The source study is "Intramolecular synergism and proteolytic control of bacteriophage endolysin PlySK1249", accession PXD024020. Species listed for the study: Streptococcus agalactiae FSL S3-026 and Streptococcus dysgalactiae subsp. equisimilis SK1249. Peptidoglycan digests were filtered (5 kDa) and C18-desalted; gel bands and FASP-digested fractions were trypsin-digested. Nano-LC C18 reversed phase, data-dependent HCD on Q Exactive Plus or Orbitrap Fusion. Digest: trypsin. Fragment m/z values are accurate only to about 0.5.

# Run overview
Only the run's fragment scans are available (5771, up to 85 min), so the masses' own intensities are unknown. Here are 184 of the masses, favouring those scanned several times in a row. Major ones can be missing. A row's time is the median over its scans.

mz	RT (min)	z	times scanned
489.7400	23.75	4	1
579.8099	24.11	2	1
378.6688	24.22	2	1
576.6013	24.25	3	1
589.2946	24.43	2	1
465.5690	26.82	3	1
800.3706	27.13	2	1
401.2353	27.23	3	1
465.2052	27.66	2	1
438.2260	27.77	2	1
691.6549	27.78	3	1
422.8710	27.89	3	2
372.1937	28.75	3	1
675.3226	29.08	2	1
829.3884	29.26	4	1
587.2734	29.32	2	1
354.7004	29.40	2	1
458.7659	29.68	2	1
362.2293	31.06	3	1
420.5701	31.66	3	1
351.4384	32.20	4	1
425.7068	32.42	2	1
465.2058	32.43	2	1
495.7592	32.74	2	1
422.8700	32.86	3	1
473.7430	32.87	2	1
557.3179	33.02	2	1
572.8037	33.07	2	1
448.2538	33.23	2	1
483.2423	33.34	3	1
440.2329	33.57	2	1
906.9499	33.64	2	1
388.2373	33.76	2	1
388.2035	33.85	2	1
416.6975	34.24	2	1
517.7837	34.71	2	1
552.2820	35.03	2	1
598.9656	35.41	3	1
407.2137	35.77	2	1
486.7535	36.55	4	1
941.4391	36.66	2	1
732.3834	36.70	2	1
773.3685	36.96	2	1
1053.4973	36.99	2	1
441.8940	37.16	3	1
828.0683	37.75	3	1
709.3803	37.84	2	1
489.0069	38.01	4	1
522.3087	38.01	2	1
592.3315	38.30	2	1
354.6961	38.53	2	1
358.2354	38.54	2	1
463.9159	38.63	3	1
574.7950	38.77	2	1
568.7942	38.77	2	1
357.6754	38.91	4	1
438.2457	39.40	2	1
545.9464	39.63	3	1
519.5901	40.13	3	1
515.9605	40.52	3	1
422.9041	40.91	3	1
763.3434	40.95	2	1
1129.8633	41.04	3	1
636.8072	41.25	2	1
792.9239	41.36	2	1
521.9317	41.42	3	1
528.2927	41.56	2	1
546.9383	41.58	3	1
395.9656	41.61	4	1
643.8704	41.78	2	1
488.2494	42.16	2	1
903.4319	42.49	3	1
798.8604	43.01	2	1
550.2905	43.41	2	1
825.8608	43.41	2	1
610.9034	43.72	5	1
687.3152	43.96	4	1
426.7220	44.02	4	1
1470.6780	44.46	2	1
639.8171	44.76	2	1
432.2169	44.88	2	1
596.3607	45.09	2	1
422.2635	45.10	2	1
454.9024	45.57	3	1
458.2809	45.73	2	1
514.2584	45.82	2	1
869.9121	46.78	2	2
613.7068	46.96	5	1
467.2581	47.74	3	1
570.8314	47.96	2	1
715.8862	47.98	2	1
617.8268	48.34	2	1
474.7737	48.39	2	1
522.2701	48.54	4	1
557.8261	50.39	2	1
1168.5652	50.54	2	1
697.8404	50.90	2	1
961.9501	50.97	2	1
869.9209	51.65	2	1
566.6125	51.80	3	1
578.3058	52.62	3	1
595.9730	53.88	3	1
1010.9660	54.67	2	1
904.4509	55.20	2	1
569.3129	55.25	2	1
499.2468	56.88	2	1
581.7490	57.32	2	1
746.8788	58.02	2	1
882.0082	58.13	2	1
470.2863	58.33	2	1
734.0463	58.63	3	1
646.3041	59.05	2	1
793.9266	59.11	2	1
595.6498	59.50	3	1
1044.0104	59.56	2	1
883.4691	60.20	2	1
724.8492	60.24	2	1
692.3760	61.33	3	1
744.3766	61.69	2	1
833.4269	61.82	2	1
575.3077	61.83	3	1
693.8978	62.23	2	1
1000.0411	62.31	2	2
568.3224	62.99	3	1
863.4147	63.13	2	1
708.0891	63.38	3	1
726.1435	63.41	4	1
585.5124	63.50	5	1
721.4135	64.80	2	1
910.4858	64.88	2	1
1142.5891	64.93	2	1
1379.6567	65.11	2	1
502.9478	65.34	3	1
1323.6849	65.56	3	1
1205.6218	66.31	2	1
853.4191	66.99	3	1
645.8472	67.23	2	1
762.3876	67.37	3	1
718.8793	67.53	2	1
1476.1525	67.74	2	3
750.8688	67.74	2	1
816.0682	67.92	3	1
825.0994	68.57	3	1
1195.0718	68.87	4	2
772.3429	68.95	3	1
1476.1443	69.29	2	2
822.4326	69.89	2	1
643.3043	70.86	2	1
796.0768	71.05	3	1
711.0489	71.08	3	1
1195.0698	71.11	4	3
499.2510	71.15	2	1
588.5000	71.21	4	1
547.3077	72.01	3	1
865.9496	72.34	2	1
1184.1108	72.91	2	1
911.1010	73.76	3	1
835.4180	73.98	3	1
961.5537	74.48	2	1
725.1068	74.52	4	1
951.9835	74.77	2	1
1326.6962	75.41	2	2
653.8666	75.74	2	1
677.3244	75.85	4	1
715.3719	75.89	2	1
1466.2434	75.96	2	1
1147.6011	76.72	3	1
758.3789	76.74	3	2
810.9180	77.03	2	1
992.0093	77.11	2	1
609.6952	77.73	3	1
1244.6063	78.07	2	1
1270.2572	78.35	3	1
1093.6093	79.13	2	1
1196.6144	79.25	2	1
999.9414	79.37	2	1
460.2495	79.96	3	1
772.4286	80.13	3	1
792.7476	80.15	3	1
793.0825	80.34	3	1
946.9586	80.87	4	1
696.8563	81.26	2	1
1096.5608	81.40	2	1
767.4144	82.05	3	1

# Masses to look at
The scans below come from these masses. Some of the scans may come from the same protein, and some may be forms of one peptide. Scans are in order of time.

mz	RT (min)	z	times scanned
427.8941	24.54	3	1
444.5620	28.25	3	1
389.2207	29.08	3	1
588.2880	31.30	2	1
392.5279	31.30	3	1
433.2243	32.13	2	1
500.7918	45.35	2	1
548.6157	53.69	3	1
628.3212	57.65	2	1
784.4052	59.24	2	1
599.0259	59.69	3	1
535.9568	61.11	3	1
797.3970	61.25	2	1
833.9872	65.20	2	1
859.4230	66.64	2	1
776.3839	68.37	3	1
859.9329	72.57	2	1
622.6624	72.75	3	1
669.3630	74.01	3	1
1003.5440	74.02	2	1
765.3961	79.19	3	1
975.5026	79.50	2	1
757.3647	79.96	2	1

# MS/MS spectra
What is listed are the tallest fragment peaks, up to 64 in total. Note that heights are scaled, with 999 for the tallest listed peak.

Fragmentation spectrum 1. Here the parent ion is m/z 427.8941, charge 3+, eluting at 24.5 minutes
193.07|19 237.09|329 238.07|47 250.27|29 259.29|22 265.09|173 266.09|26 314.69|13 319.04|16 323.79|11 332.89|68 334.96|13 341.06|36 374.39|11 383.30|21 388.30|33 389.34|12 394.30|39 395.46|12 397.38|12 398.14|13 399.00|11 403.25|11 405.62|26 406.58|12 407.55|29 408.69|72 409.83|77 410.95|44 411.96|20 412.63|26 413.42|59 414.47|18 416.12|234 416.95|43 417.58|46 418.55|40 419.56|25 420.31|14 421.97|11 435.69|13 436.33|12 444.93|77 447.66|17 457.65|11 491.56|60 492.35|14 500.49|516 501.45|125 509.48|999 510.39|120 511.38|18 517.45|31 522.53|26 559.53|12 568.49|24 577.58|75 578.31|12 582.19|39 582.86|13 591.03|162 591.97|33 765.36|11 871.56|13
Explained peaks: y3 +LKK = 388.30, y4 +E = 517.45, y7^2+ +NKE = 444.93, y8^2+ +E = 509.48, y9^2+ +Y = 591.03, b2 +TY = 265.09, b6^2+ = 383.30, b9^2+ +ELK = 568.49, a2 = 237.09
Sequence: TYENKEELKK
Confidence: confident

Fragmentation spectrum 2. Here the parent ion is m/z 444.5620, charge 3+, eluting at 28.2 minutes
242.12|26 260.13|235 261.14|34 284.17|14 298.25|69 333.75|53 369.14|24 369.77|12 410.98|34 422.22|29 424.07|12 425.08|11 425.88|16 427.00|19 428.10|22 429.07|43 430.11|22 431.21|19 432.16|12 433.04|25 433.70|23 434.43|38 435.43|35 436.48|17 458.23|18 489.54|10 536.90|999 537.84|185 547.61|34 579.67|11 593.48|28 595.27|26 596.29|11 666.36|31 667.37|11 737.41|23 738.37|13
Explained peaks: y2 +LK = 260.13, b10^2+ = 536.90, b11^2+ +L = 593.48
Sequence: RETAHAAGYDLK
Confidence: confident

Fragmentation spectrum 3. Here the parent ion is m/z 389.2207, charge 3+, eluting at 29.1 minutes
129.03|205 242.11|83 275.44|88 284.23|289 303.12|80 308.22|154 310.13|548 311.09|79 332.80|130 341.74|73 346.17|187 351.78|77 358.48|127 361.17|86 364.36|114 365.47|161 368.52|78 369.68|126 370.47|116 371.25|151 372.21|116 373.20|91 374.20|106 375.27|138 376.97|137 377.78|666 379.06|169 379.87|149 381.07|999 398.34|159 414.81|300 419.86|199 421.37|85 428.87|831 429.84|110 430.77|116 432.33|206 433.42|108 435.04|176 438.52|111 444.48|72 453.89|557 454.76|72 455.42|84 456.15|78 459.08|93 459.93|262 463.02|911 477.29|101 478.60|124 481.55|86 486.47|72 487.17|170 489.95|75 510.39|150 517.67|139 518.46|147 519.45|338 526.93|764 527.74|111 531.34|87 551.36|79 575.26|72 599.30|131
Explained peaks: y2 +YK = 310.13, y4^2+ +KE = 284.23, y5^2+ +D = 341.74, y6^2+ +L = 398.34, y7^2+ +E = 463.02, y8^2+ +K = 526.93, y8^3+ = 351.78, b2 +LK = 242.11, b3 +E = 371.25, b5 +LD = 599.30, b6^2+ +K = 364.36, b7^2+ +E = 428.87, b8^2+ +Y = 510.39
Sequence: LKELDKEYK
Confidence: confident

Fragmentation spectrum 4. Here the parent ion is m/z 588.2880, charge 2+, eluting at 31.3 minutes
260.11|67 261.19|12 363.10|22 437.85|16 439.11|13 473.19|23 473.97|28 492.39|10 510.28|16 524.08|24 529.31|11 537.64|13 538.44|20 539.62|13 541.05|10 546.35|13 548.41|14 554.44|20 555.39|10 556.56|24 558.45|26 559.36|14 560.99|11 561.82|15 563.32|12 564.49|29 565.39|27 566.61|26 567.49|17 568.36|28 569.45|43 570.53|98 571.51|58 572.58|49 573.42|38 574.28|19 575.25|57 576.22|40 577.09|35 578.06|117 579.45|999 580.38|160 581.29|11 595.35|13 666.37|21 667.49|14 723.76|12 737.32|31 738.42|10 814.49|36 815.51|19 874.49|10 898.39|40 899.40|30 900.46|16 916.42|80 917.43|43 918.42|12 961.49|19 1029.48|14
Explained peaks: y2 +LK = 260.11, y4 +YD = 538.44, y6 +AG = 666.37, y7 +A = 737.32, y9^2+ +AH = 473.19, b9 = 916.42, y5-17 = 578.06, b9-18 = 898.39, precursor-18^2+ = 579.45, y7 isotope = 738.42, b9 isotope = 917.43
Sequence: ETAHAAGYDLK
Confidence: confident

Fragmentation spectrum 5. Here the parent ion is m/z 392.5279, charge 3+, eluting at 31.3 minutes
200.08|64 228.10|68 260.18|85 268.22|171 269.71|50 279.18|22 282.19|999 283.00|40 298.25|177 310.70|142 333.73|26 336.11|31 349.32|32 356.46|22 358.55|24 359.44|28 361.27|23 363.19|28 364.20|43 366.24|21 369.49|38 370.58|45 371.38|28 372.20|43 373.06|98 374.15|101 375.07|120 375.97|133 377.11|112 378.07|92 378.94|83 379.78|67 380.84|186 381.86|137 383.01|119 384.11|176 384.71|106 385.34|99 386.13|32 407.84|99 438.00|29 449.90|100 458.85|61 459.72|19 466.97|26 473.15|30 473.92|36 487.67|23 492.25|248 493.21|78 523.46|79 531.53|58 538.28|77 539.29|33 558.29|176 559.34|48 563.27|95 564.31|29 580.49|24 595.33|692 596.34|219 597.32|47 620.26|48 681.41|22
Explained peaks: y2 +LK = 260.18, y3 +D = 375.07, y4 +Y = 538.28, y5 +G = 595.33, y5^2+ = 298.25, b5-18 = 492.25, b6-18 = 563.27, b6-18^2+ = 282.19, b7-18^2+ = 310.70, b9-18^2+ = 449.90, b5-18 isotope = 493.21, y4 isotope = 539.29, b6-18 isotope = 564.31, y5 isotope = 596.34
Sequence: ETAHAAGYDLK
Confidence: confident

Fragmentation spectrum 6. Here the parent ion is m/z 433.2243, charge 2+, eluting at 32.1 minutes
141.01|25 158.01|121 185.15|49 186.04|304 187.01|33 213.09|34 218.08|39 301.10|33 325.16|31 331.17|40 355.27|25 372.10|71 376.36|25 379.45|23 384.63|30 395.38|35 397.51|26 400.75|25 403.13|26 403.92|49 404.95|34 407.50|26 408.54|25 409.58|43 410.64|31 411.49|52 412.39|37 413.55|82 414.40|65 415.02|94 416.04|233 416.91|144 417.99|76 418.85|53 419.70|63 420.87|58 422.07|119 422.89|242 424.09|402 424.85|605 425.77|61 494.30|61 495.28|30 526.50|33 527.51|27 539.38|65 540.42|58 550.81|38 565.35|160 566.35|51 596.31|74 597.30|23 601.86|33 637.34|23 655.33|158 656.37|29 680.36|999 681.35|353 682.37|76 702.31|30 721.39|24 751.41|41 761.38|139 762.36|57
Explained peaks: y2 +AK = 218.08, y3 +I = 331.17, y4 +Y = 494.30, y5 +A = 565.35, y6 +D = 680.36, y7 +A = 751.41, b2 +NA = 186.04, b3 +D = 301.10, b4 +A = 372.10, b7-17 = 702.31, a2 = 158.01, precursor-18^2+ = 424.09, y5 isotope = 566.35, y6 isotope = 681.35
Sequence: NADAYIAK
Confidence: confident

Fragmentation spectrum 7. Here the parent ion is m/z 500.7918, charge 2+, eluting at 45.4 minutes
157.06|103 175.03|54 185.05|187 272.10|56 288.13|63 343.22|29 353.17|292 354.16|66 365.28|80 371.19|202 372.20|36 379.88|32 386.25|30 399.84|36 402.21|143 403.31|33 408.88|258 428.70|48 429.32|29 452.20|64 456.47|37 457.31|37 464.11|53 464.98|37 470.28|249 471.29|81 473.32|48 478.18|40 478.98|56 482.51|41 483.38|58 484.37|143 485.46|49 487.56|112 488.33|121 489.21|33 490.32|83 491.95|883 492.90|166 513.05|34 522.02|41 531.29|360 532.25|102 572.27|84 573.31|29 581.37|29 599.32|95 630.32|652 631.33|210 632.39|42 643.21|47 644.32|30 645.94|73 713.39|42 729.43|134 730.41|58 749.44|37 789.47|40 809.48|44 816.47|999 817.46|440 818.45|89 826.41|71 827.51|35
Explained peaks: y1 +R = 175.03, y2 +I = 288.13, y3 +N = 402.21, y4 +E = 531.29, y5 +V = 630.32, y6 +V = 729.43, y7 +S = 816.47, y7^2+ = 408.88, b2 +AI = 185.05, b3 +S = 272.10, b4 +V = 371.19, b5 +V = 470.28, b6 +E = 599.32, b7 +N = 713.39, b8 +I = 826.41, b4-18 = 353.17, b5-18 = 452.20, b6-18 = 581.37, b8-17 = 809.48, a4 = 343.22, y1-18 or a2 = 157.06, precursor-18^2+ = 491.95, b4-18 isotope = 354.16, b4 isotope = 372.20, y3 isotope = 403.31, b5 isotope = 471.29, y4 isotope = 532.25, y5 isotope = 631.33, y6 isotope = 730.41, y7 isotope = 817.46, b8 isotope = 827.51
Sequence: AISVVENIR
Confidence: confident

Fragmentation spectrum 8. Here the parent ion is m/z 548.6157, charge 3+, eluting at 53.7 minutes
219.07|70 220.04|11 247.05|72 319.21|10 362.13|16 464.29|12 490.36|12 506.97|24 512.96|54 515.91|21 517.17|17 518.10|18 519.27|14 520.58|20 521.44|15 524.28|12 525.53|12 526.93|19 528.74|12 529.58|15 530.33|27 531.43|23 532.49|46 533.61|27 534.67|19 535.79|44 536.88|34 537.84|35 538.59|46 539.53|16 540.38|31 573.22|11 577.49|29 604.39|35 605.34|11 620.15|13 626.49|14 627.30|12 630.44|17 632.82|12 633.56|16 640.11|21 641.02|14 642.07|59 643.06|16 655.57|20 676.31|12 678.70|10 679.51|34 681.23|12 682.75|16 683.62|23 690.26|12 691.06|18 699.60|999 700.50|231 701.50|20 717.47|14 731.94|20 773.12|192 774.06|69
Explained peaks: y5 = 604.39, y9^2+ = 512.96, y10^2+ +E = 577.49, y11^2+ +E = 642.07, y12^2+ +D = 699.60, y13^2+ +F = 773.12, b2 +VF = 247.05, a2 = 219.07, y5 isotope = 605.34
Sequence: VFDEEGHLISQIEK
Confidence: confident

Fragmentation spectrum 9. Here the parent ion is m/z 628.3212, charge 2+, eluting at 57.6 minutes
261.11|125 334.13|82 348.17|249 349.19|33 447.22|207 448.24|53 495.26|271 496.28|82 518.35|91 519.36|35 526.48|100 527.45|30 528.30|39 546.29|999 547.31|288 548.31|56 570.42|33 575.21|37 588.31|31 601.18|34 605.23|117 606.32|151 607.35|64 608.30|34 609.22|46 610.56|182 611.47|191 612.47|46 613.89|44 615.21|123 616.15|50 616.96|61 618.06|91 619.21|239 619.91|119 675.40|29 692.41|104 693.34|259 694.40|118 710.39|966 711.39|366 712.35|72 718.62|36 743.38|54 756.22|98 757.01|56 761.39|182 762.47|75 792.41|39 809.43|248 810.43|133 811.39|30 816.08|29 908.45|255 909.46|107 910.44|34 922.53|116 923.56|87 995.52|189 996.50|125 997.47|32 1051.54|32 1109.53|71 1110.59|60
Explained peaks: y2 +NK = 261.11, y3 +S = 348.17, y4 +F = 495.26, y6 +SQ = 710.39, y7 +V = 809.43, y8 +L = 922.53, y9 +E = 1051.54, y9^2+ = 526.48, b3 +GFE = 334.13, b4 +L = 447.22, b5 +V = 546.29, b7 +SQ = 761.39, b8 +F = 908.45, b9 +S = 995.52, b10 +N = 1109.53, y5-17 = 606.32, y6-17 = 693.34, y7-17 = 792.41, b5-18 = 528.30, b7-18 = 743.38, a5 = 518.35, precursor-18^2+ = 619.21, b4 isotope = 448.24, y4 isotope = 496.28, b5 isotope = 547.31, y5-17 isotope = 607.35, y6-17 isotope = 694.40, y6 isotope = 711.39, b7 isotope = 762.47, y7 isotope = 810.43, b8 isotope = 909.46, y8 isotope = 923.56, b9 isotope = 996.50, b10 isotope = 1110.59
Sequence: GFELVSQFSNK
Confidence: confident

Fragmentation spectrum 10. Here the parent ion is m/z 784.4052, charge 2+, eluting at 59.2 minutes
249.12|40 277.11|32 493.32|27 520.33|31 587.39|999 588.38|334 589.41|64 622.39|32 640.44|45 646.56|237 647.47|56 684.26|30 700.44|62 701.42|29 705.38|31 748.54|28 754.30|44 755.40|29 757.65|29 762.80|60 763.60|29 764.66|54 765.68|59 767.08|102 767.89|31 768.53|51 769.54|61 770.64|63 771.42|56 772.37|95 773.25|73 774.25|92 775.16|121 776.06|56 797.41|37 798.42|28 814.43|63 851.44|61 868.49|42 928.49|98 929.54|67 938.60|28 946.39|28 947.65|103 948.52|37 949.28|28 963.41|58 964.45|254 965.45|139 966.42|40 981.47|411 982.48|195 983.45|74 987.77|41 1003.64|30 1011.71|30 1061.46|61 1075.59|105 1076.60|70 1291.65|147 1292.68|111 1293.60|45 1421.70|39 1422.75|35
Explained peaks: y5 = 587.39, y6 +I = 700.44, y7 +N = 814.43, y8 +N = 928.49, y9 +F = 1075.59, y11 +SE = 1291.65, y11^2+ = 646.56, b2 +YI = 277.11, b4 +SE = 493.32, b5 +F = 640.44, b6 +N = 754.30, b7 +N = 868.49, b8 +I = 981.47, b12 = 1421.70, y7-17 = 797.41, b5-18 = 622.39, b7-17 = 851.44, b8-18 = 963.41, b8-17 = 964.45, b9-17 = 1061.46, a2 = 249.12, precursor-18^2+ = 775.16, y5 isotope = 588.38, y6 isotope = 701.42, y8 isotope = 929.54, b8-17 isotope = 965.45, b8 isotope = 982.48, y9 isotope = 1076.60, y11 isotope = 1292.68, b12 isotope = 1422.75
Sequence: YISEFNNIPETLK
Confidence: confident

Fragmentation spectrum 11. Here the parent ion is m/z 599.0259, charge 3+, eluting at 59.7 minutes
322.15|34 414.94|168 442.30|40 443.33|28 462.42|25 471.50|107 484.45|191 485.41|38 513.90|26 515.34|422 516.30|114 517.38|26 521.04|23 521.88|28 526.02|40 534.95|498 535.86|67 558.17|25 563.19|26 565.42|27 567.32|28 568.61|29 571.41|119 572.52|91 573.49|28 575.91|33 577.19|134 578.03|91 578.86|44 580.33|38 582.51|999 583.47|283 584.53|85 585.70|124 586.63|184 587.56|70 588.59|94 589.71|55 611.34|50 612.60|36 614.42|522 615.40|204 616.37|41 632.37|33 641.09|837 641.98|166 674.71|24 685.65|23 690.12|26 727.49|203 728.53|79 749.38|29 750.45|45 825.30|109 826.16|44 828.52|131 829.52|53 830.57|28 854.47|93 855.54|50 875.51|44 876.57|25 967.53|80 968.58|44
Explained peaks: y5 = 515.34, y6 +V = 614.42, y7 +L = 727.49, y8 +T = 828.52, y8^2+ = 414.94, y9^2+ +I = 471.50, b4 = 442.30, b5 +E = 571.41, b8 +PGE = 854.47, b9 +I = 967.53, b9^2+ = 484.45, b10^2+ +T = 534.95, b12^2+ +LV = 641.09, b11-18^2+ = 582.51, b16^2+ or y16-18^2+ = 825.30, y5 isotope = 516.30, y6 isotope = 615.40, y7 isotope = 728.53, y8 isotope = 829.52, b8 isotope = 855.54, b9 isotope = 968.58
Sequence: KTVIEPGEITLVPTGIK
Confidence: confident

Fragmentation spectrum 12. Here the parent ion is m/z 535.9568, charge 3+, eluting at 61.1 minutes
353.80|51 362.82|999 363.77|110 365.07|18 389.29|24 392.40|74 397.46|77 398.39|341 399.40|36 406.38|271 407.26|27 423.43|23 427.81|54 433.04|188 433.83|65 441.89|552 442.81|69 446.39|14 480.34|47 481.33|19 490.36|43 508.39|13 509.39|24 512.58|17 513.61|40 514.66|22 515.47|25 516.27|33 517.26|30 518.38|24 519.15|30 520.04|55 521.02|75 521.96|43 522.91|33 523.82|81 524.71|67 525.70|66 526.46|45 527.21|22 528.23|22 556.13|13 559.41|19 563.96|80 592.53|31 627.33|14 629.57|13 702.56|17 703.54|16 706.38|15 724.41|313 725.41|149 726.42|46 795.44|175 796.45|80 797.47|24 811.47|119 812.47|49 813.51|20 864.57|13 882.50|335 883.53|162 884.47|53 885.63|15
Explained peaks: y4 = 480.34, y6 +PF = 724.41, y6^2+ = 362.82, y7 +A = 795.44, y7^2+ = 398.39, b7 = 811.47, b7^2+ = 406.38, b8 +A = 882.50, b8^2+ = 441.89, b10^2+ +PF = 563.96, b8-18^2+ = 433.04, y4 isotope = 481.33, y6 isotope = 725.41, y7 isotope = 796.45, b7 isotope = 812.47, b8 isotope = 883.53
Sequence: FIHVNTVAPFGTFR
Confidence: fairly confident

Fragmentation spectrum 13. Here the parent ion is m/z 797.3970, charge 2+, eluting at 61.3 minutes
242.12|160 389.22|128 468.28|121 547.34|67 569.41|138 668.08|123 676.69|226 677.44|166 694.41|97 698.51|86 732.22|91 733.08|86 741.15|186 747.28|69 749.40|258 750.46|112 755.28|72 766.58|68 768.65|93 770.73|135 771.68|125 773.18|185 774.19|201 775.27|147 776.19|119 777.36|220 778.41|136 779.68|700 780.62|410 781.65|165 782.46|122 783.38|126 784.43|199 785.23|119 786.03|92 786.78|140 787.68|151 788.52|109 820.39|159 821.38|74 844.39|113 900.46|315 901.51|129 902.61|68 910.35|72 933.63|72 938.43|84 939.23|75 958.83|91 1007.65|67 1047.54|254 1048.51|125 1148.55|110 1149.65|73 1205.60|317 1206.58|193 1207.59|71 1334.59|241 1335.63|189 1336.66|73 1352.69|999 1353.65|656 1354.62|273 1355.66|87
Explained peaks: y4 = 468.28, y5 +T = 569.41, y8 +TTE = 900.46, y9 +F = 1047.54, y10 +T = 1148.55, y11 +G = 1205.60, y12 +F = 1352.69, y13^2+ +Q = 741.15, b2 +IQ = 242.12, b3 +F = 389.22, b5 +GT = 547.34, b6 +F = 694.41, b6-17 = 677.44, b7-18 = 777.36, b9-18 = 1007.65, y8 isotope = 901.51, y9 isotope = 1048.51, y10 isotope = 1149.65, y11 isotope = 1206.58, y12 isotope = 1353.65
Sequence: IQFGTFTTETSFSK
Confidence: confident

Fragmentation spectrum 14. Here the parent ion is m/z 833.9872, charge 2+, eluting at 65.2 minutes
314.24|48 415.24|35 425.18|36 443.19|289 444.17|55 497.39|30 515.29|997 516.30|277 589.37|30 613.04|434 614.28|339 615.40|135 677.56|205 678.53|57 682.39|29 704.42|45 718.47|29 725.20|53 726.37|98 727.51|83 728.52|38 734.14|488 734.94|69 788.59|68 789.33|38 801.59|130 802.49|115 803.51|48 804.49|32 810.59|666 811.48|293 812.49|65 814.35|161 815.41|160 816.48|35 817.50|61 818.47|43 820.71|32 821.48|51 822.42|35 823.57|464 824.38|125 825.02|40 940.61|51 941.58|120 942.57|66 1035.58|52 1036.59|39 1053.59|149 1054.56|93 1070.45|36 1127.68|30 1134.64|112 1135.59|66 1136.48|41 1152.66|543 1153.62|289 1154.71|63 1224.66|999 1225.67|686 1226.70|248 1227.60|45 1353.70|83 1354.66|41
Against scan 11, the neutral mass is about 128.10 Da lighter. The peaks in common include that scan's y5. Moved by the same mass: scan 11's b4 to 314.24 (b3 here), b5 to 443.19 (b4 here), b8 to 726.37 (b7 here).
Explained peaks: y5 = 515.29, y9 = 941.58, y11 +GE = 1127.68, y12 +P = 1224.66, y12^2+ = 613.04, y13 +E = 1353.70, y13^2+ = 677.56, y14^2+ +I = 734.14, b3 +TVI = 314.24, b4 +E = 443.19, b7 +PGE = 726.37, b9 +IT = 940.61, b10 +L = 1053.59, b11 +V = 1152.66, b4-18 = 425.18, b8-18 = 821.48, b10-18 = 1035.58, b11-18 = 1134.64, a4 = 415.24, precursor-18^2+ = 825.02, b4 isotope = 444.17, y5 isotope = 516.30, y9 isotope = 942.57, b10-18 isotope = 1036.59, b10 isotope = 1054.56, b11-18 isotope = 1135.59, b11 isotope = 1153.62, y12 isotope = 1225.67, y13 isotope = 1354.66
Sequence: TVIEPGEITLVPTGIK
Confidence: confident

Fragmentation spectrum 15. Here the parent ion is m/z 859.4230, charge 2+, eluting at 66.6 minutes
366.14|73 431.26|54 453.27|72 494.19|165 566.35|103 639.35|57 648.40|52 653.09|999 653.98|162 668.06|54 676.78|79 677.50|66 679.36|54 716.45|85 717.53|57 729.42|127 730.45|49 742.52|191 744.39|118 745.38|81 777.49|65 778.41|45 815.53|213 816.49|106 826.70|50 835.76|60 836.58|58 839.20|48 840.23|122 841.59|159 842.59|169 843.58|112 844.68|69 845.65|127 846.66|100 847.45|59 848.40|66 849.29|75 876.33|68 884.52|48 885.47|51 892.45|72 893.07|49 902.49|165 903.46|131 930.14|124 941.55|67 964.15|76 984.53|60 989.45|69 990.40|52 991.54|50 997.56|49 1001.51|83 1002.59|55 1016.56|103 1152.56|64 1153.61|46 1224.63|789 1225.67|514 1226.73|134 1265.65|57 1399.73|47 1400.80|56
Explained peaks: y3 +YDR = 453.27, y4 +L = 566.35, y5 +Y = 729.42, y6 +L = 842.59, y7 +V = 941.55, y10 +PGE = 1224.63, y12^2+ +MQ = 742.52, b3 +AYM = 366.14, b4 +Q = 494.19, b6 +PG = 648.40, b7 +E = 777.49, b8 +V = 876.33, b9 +L = 989.45, b10 +Y = 1152.56, b11 +L = 1265.65, a8 = 848.40, a12 = 1400.80, y5 isotope = 730.45, y6 isotope = 843.58, b9 isotope = 990.40, b10 isotope = 1153.61, y10 isotope = 1225.67
Sequence: AYMQPGEVLYLYDR
Confidence: confident

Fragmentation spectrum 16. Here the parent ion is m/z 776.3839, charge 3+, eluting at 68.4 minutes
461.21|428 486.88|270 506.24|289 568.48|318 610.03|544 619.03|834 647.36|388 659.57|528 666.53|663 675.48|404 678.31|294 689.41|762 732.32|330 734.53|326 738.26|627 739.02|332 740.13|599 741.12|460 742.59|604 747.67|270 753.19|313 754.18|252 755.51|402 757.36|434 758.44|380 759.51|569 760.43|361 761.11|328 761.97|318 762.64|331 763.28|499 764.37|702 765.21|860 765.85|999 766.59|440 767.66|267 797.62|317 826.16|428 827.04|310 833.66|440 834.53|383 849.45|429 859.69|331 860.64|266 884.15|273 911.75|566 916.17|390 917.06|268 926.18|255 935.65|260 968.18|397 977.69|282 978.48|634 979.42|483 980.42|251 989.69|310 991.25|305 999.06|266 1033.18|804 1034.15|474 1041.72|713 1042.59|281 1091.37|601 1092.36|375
Explained peaks: y4 = 506.24, y7 +DLD = 849.45, y8 +E = 978.48, y11^2+ +YTI = 678.31, y14^2+ +KPH = 859.69, y15^2+ +L = 916.17, y16^2+ +F = 989.69, y17^2+ +S = 1033.18, b8^2+ = 486.88, b9^2+ +Y = 568.48, b10^2+ +T = 619.03, b11^2+ +I = 675.48, b13^2+ +ED = 797.62, b17^2+ = 1041.72, y9 or b18^2+ = 1091.37, y8 isotope = 979.42
Sequence: DFSFLKPHYTIEDLDMEVK
Confidence: confident

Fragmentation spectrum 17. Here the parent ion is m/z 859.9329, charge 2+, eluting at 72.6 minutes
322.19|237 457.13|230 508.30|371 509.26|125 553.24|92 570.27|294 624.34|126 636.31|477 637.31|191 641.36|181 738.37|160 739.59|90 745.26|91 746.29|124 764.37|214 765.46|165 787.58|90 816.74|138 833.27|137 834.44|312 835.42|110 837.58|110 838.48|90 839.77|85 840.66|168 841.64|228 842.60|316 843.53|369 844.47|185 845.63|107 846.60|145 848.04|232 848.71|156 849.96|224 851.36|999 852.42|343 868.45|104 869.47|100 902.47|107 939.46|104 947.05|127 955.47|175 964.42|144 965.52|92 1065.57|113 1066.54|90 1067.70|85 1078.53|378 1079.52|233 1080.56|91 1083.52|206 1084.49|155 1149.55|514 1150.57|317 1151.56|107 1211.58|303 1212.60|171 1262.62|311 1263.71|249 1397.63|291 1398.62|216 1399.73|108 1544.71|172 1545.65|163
Explained peaks: y2 +FR = 322.19, y3 +W = 508.30, y4 +Q = 636.31, y5 +Q = 764.37, y6 +S = 851.36, y7 +I = 964.42, y8 +N = 1078.53, y9 +A = 1149.55, y10 +I = 1262.62, b4 = 457.13, b5 +I = 570.27, b6 +A = 641.36, b8 +NI = 868.45, b9 +S = 955.47, b10 +Q = 1083.52, b11 +Q = 1211.58, b12 +W = 1397.63, b13 +F = 1544.71, y5-18 = 746.29, b5-17 = 553.24, b6-17 = 624.34, b7-17 = 738.37, b10-18 = 1065.57, y3 isotope = 509.26, y4 isotope = 637.31, y6 isotope = 852.42, y7 isotope = 965.52, y8 isotope = 1079.52, b10 isotope = 1084.49, y9 isotope = 1150.57, b11 isotope = 1212.60, y10 isotope = 1263.71, b12 isotope = 1398.62, b13 isotope = 1545.65
Sequence: DNQVIANISQQWFR
Confidence: confident

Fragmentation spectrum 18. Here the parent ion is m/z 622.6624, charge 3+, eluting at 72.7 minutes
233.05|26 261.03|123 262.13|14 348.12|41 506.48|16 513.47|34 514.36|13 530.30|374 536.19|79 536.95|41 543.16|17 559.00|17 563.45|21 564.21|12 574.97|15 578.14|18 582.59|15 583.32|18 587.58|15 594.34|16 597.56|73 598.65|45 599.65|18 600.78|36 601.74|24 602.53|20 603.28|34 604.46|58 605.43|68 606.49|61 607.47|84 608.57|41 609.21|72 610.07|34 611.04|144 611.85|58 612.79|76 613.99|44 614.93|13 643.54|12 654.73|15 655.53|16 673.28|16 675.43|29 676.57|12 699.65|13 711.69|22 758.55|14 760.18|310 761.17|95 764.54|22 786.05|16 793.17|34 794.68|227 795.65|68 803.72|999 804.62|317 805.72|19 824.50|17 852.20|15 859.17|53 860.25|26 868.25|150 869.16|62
Explained peaks: y11^2+ = 597.56, y16^2+ = 868.25, b2 +ME = 261.03, b3 +S = 348.12, b10^2+ = 563.45, b11-18^2+ = 611.04, a2 = 233.05, b7 or y14^2+ = 760.18, y15-18^2+ or b15-18^2+ = 794.68, y15^2+ or b15^2+ = 803.72
Sequence: MESPLDSLDHLSAPLLK
Confidence: confident

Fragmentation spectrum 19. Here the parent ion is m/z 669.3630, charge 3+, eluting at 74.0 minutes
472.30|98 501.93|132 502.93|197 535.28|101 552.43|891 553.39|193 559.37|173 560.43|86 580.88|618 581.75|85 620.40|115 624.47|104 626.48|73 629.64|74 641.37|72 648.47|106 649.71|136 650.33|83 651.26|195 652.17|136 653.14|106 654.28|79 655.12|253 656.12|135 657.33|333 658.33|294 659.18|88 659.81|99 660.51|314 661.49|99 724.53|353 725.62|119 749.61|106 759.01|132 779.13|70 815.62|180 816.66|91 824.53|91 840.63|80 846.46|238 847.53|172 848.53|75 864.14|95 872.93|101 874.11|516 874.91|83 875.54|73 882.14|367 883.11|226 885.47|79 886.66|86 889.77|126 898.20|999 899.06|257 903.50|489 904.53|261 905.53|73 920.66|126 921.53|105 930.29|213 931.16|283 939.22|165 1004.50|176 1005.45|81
Explained peaks: y4 = 472.30, y5 +S = 559.37, y6 +T = 660.51, y7 +W = 846.46, y8 +G = 903.50, y9^2+ +V = 501.93, b6 = 626.48, b9 +SYQ = 1004.50, b9^2+ = 502.93, b10^2+ +V = 552.43, b11^2+ +G = 580.88, b13^2+ +WT = 724.53, b15^2+ +SL = 824.53, b16^2+ +V = 874.11, y8-18 = 885.47, y5 isotope = 560.43, y6 isotope = 661.49, b9 isotope = 1005.45
Sequence: TPAENLSYQVGWTSLVLK
Confidence: fairly confident

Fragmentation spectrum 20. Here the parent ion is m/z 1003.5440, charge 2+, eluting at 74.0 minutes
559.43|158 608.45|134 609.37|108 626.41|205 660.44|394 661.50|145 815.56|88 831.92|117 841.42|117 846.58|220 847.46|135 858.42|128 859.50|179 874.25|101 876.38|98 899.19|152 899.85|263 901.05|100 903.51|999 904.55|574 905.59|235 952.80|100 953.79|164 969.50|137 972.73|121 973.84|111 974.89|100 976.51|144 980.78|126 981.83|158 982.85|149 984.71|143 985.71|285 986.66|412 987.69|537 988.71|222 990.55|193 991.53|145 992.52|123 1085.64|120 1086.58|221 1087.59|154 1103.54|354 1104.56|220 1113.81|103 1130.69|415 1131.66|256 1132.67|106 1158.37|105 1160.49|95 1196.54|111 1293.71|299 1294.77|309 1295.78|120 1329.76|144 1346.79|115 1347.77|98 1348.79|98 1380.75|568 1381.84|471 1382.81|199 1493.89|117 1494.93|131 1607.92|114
The same neutral mass as scan 19, in a different charge state and at about the same time. Shared peaks include that scan's b6, y5, y6, y7 and y8.
Explained peaks: y5 = 559.43, y6 +T = 660.44, y7 +W = 846.58, y8 +G = 903.51, y10 +QV = 1130.69, y11 +Y = 1293.71, y12 +S = 1380.75, y13 +L = 1493.89, y14 +N = 1607.92, b6 = 626.41, b8 +SY = 876.38, b10 +QV = 1103.54, b11 +G = 1160.49, b12 +W = 1346.79, b8-18 = 858.42, b10-17 = 1086.58, a9 = 976.51, y6 isotope = 661.50, y7 isotope = 847.46, y8 isotope = 904.55, b10-17 isotope = 1087.59, b10 isotope = 1104.56, y10 isotope = 1131.66, b12 isotope = 1347.77, y12 isotope = 1381.84, y13 isotope = 1494.93
Sequence: TPAENLSYQVGWTSLVLK
Confidence: fairly confident

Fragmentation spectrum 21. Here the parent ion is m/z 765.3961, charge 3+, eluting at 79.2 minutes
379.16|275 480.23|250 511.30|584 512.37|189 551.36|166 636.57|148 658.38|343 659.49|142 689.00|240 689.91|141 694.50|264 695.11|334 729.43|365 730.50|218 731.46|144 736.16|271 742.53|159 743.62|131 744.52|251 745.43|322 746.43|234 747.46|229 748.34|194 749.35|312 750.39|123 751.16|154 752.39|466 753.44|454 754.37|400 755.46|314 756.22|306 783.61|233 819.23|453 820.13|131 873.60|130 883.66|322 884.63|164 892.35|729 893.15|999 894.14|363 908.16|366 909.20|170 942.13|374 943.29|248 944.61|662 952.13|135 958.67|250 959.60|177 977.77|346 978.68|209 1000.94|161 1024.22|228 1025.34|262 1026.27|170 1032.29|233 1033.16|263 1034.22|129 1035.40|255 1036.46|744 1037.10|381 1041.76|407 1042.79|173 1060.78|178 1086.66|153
Explained peaks: y3 +GM(+15.99)R = 379.16, y4 +T = 480.23, y5 +A = 551.36, y9 = 1024.22, y14^2+ = 783.61, y15^2+ +A = 819.23, y16^2+ +F = 892.35, y17^2+ +V = 942.13, y18^2+ +A = 977.77, y19^2+ +Q = 1041.76, b5 = 511.30, b6 +F = 658.38, b7 +A = 729.43, b10 +PFL = 1086.66, b14^2+ = 751.16, b17^2+ +DQA = 908.16, b18^2+ +T = 958.67, b20^2+ +GM(+15.99) = 1060.78, b5 isotope = 512.37, b6 isotope = 659.49, b7 isotope = 730.50
Sequence: IVQAVFAPFLLADDDQATGM(+15.99)R
Confidence: fairly confident

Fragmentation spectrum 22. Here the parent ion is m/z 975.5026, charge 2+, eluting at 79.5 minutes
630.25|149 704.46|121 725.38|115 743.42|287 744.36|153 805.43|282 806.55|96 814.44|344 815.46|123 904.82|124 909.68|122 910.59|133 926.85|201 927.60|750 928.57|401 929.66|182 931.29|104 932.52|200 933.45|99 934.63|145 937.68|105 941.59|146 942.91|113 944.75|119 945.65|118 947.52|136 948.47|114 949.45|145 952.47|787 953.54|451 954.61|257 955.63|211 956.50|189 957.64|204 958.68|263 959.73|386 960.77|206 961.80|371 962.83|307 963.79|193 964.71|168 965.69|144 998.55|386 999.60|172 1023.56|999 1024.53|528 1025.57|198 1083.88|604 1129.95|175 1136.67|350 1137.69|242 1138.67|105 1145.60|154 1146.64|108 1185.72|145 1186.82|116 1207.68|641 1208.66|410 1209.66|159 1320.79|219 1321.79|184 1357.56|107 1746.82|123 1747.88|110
Explained peaks: y6 = 704.46, y7 +T = 805.43, y8 +F = 952.47, y9 +A = 1023.56, y10 +I = 1136.67, y11 +A = 1207.68, y12 +I = 1320.79, b6 = 630.25, b7 +I = 743.42, b8 +A = 814.44, b9 +I = 927.60, b10 +A = 998.55, b11 +F = 1145.60, b16 = 1746.82, b7-18 = 725.38, b9-17 = 910.59, b7 isotope = 744.36, y7 isotope = 806.55, b8 isotope = 815.46, b9 isotope = 928.57, y8 isotope = 953.54, b10 isotope = 999.60, y9 isotope = 1024.53, y10 isotope = 1137.69, b11 isotope = 1146.64, y11 isotope = 1208.66, y12 isotope = 1321.79
Sequence: SDLDQAIAIAFTEEELGK
Confidence: fairly confident

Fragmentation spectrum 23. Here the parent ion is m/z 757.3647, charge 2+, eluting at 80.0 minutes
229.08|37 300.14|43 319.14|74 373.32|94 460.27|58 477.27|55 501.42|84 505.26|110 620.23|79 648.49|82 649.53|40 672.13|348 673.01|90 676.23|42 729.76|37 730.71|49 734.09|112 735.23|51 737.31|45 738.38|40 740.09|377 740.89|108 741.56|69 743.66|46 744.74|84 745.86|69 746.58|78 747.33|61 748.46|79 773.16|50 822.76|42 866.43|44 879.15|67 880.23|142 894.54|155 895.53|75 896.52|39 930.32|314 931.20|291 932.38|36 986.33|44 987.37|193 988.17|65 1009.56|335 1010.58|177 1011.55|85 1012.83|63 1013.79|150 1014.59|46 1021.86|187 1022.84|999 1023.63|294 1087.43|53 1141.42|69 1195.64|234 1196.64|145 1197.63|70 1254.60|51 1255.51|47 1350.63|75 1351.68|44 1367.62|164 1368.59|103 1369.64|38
Explained peaks: y3 +LLK = 373.32, y4 +Q = 501.42, y5 +F = 648.49, y7 +MD = 894.54, y8 +D = 1009.56, y9 +W = 1195.64, y10^2+ +F = 672.13, b3 +GNF = 319.14, b4 +W = 505.26, b5 +D = 620.23, b7 +MD = 866.43, b9 +FQ = 1141.42, b10 +L = 1254.60, b11 +L = 1367.62, b11-17 = 1350.63, a4 = 477.27, precursor-18^2+ = 748.46, y5 isotope = 649.53, y7 isotope = 895.53, y8 isotope = 1010.58, y9 isotope = 1196.64, b10 isotope = 1255.51, b11-17 isotope = 1351.68, b11 isotope = 1368.59
Sequence: GNFWDMDFQLLK
Confidence: confident

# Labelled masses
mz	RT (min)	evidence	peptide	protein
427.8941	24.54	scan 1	TYENKEELKK	Cytoplasmic protein (A0AAW3HV61)
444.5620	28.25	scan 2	RETAHAAGYDLK	dUTP diphosphatase (A0A853P8W3)
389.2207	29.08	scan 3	LKELDKEYK	Zinc ABC transporter substrate-binding protein AdcA (A0AAW6XT50)
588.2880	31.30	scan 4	ETAHAAGYDLK	dUTP diphosphatase (A0A853P8W3)
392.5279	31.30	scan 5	ETAHAAGYDLK	dUTP diphosphatase (A0A853P8W3)
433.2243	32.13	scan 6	NADAYIAK	Zinc ABC transporter substrate-binding protein AdcA (A0AAW6XT50)
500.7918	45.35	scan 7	AISVVENIR	Zinc ABC transporter substrate-binding protein AdcA (A0AAW6XT50)
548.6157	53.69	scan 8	VFDEEGHLISQIEK	LURP-one-related family protein (A0A075MXA6)
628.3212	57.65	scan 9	GFELVSQFSNK	dUTP diphosphatase (A0A853P8W3)
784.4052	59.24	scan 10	YISEFNNIPETLK	Cytoplasmic protein (A0AAW3HV61)
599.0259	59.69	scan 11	KTVIEPGEITLVPTGIK	dUTP diphosphatase (A0A853P8W3)
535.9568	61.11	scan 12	FIHVNTVAPFGTFR	Cytoplasmic protein (A0AAW3HV61)
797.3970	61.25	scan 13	IQFGTFTTETSFSK	Uncharacterized protein (A0AAW6XSX3)
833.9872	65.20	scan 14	TVIEPGEITLVPTGIK	dUTP diphosphatase (A0A853P8W3)
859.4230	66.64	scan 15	AYMQPGEVLYLYDR	dUTP diphosphatase (A0A853P8W3)
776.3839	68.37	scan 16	DFSFLKPHYTIEDLDMEVK	LURP-one-related family protein (A0A075MXA6)
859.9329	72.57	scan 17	DNQVIANISQQWFR	LURP-one-related family protein (A0A075MXA6)
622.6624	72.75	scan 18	MESPLDSLDHLSAPLLK	Uncharacterized protein (A0AAW6XSX3)
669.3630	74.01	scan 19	TPAENLSYQVGWTSLVLK	a variant or close relative of Cytoplasmic protein (A0AAW3HV61)
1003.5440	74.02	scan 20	TPAENLSYQVGWTSLVLK	a variant or close relative of Cytoplasmic protein (A0AAW3HV61)
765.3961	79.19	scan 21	IVQAVFAPFLLADDDQATGM(+15.99)R	dUTP diphosphatase (A0A853P8W3)
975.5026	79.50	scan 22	SDLDQAIAIAFTEEELGK	Uncharacterized protein (A0AAW6XSX3)
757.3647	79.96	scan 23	GNFWDMDFQLLK	LURP-one-related family protein (A0A075MXA6)

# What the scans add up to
- Scans 1, 10, 12, 19 and 20: 4 peptides of Cytoplasmic protein (WA45_01065, A0AAW3HV61) or of its close relatives.
- Scans 2, 4, 5, 9, 11, 14, 15 and 21: 7 peptides of dUTP diphosphatase (AX245_01860, A0A853P8W3). These scans cover residues 6-16, 22-33, 37-67 and 119-139 of its 148 residues.
- Scans 3, 6 and 7: 3 peptides of Zinc ABC transporter substrate-binding protein AdcA (QP229_00455, A0AAW6XT50). These scans cover residues 154-162 and 179-195 of its 508 residues.
- Scans 8, 16, 17 and 23: 4 peptides of LURP-one-related family protein (AX245_04940, A0A075MXA6). These scans cover residues 43-56 and 80-124 of its 161 residues.
- Scans 13, 18 and 22: 3 peptides of Uncharacterized protein (QP229_09375, A0AAW6XSX3). These scans cover residues 58-71, 96-112 and 129-146 of its 178 residues.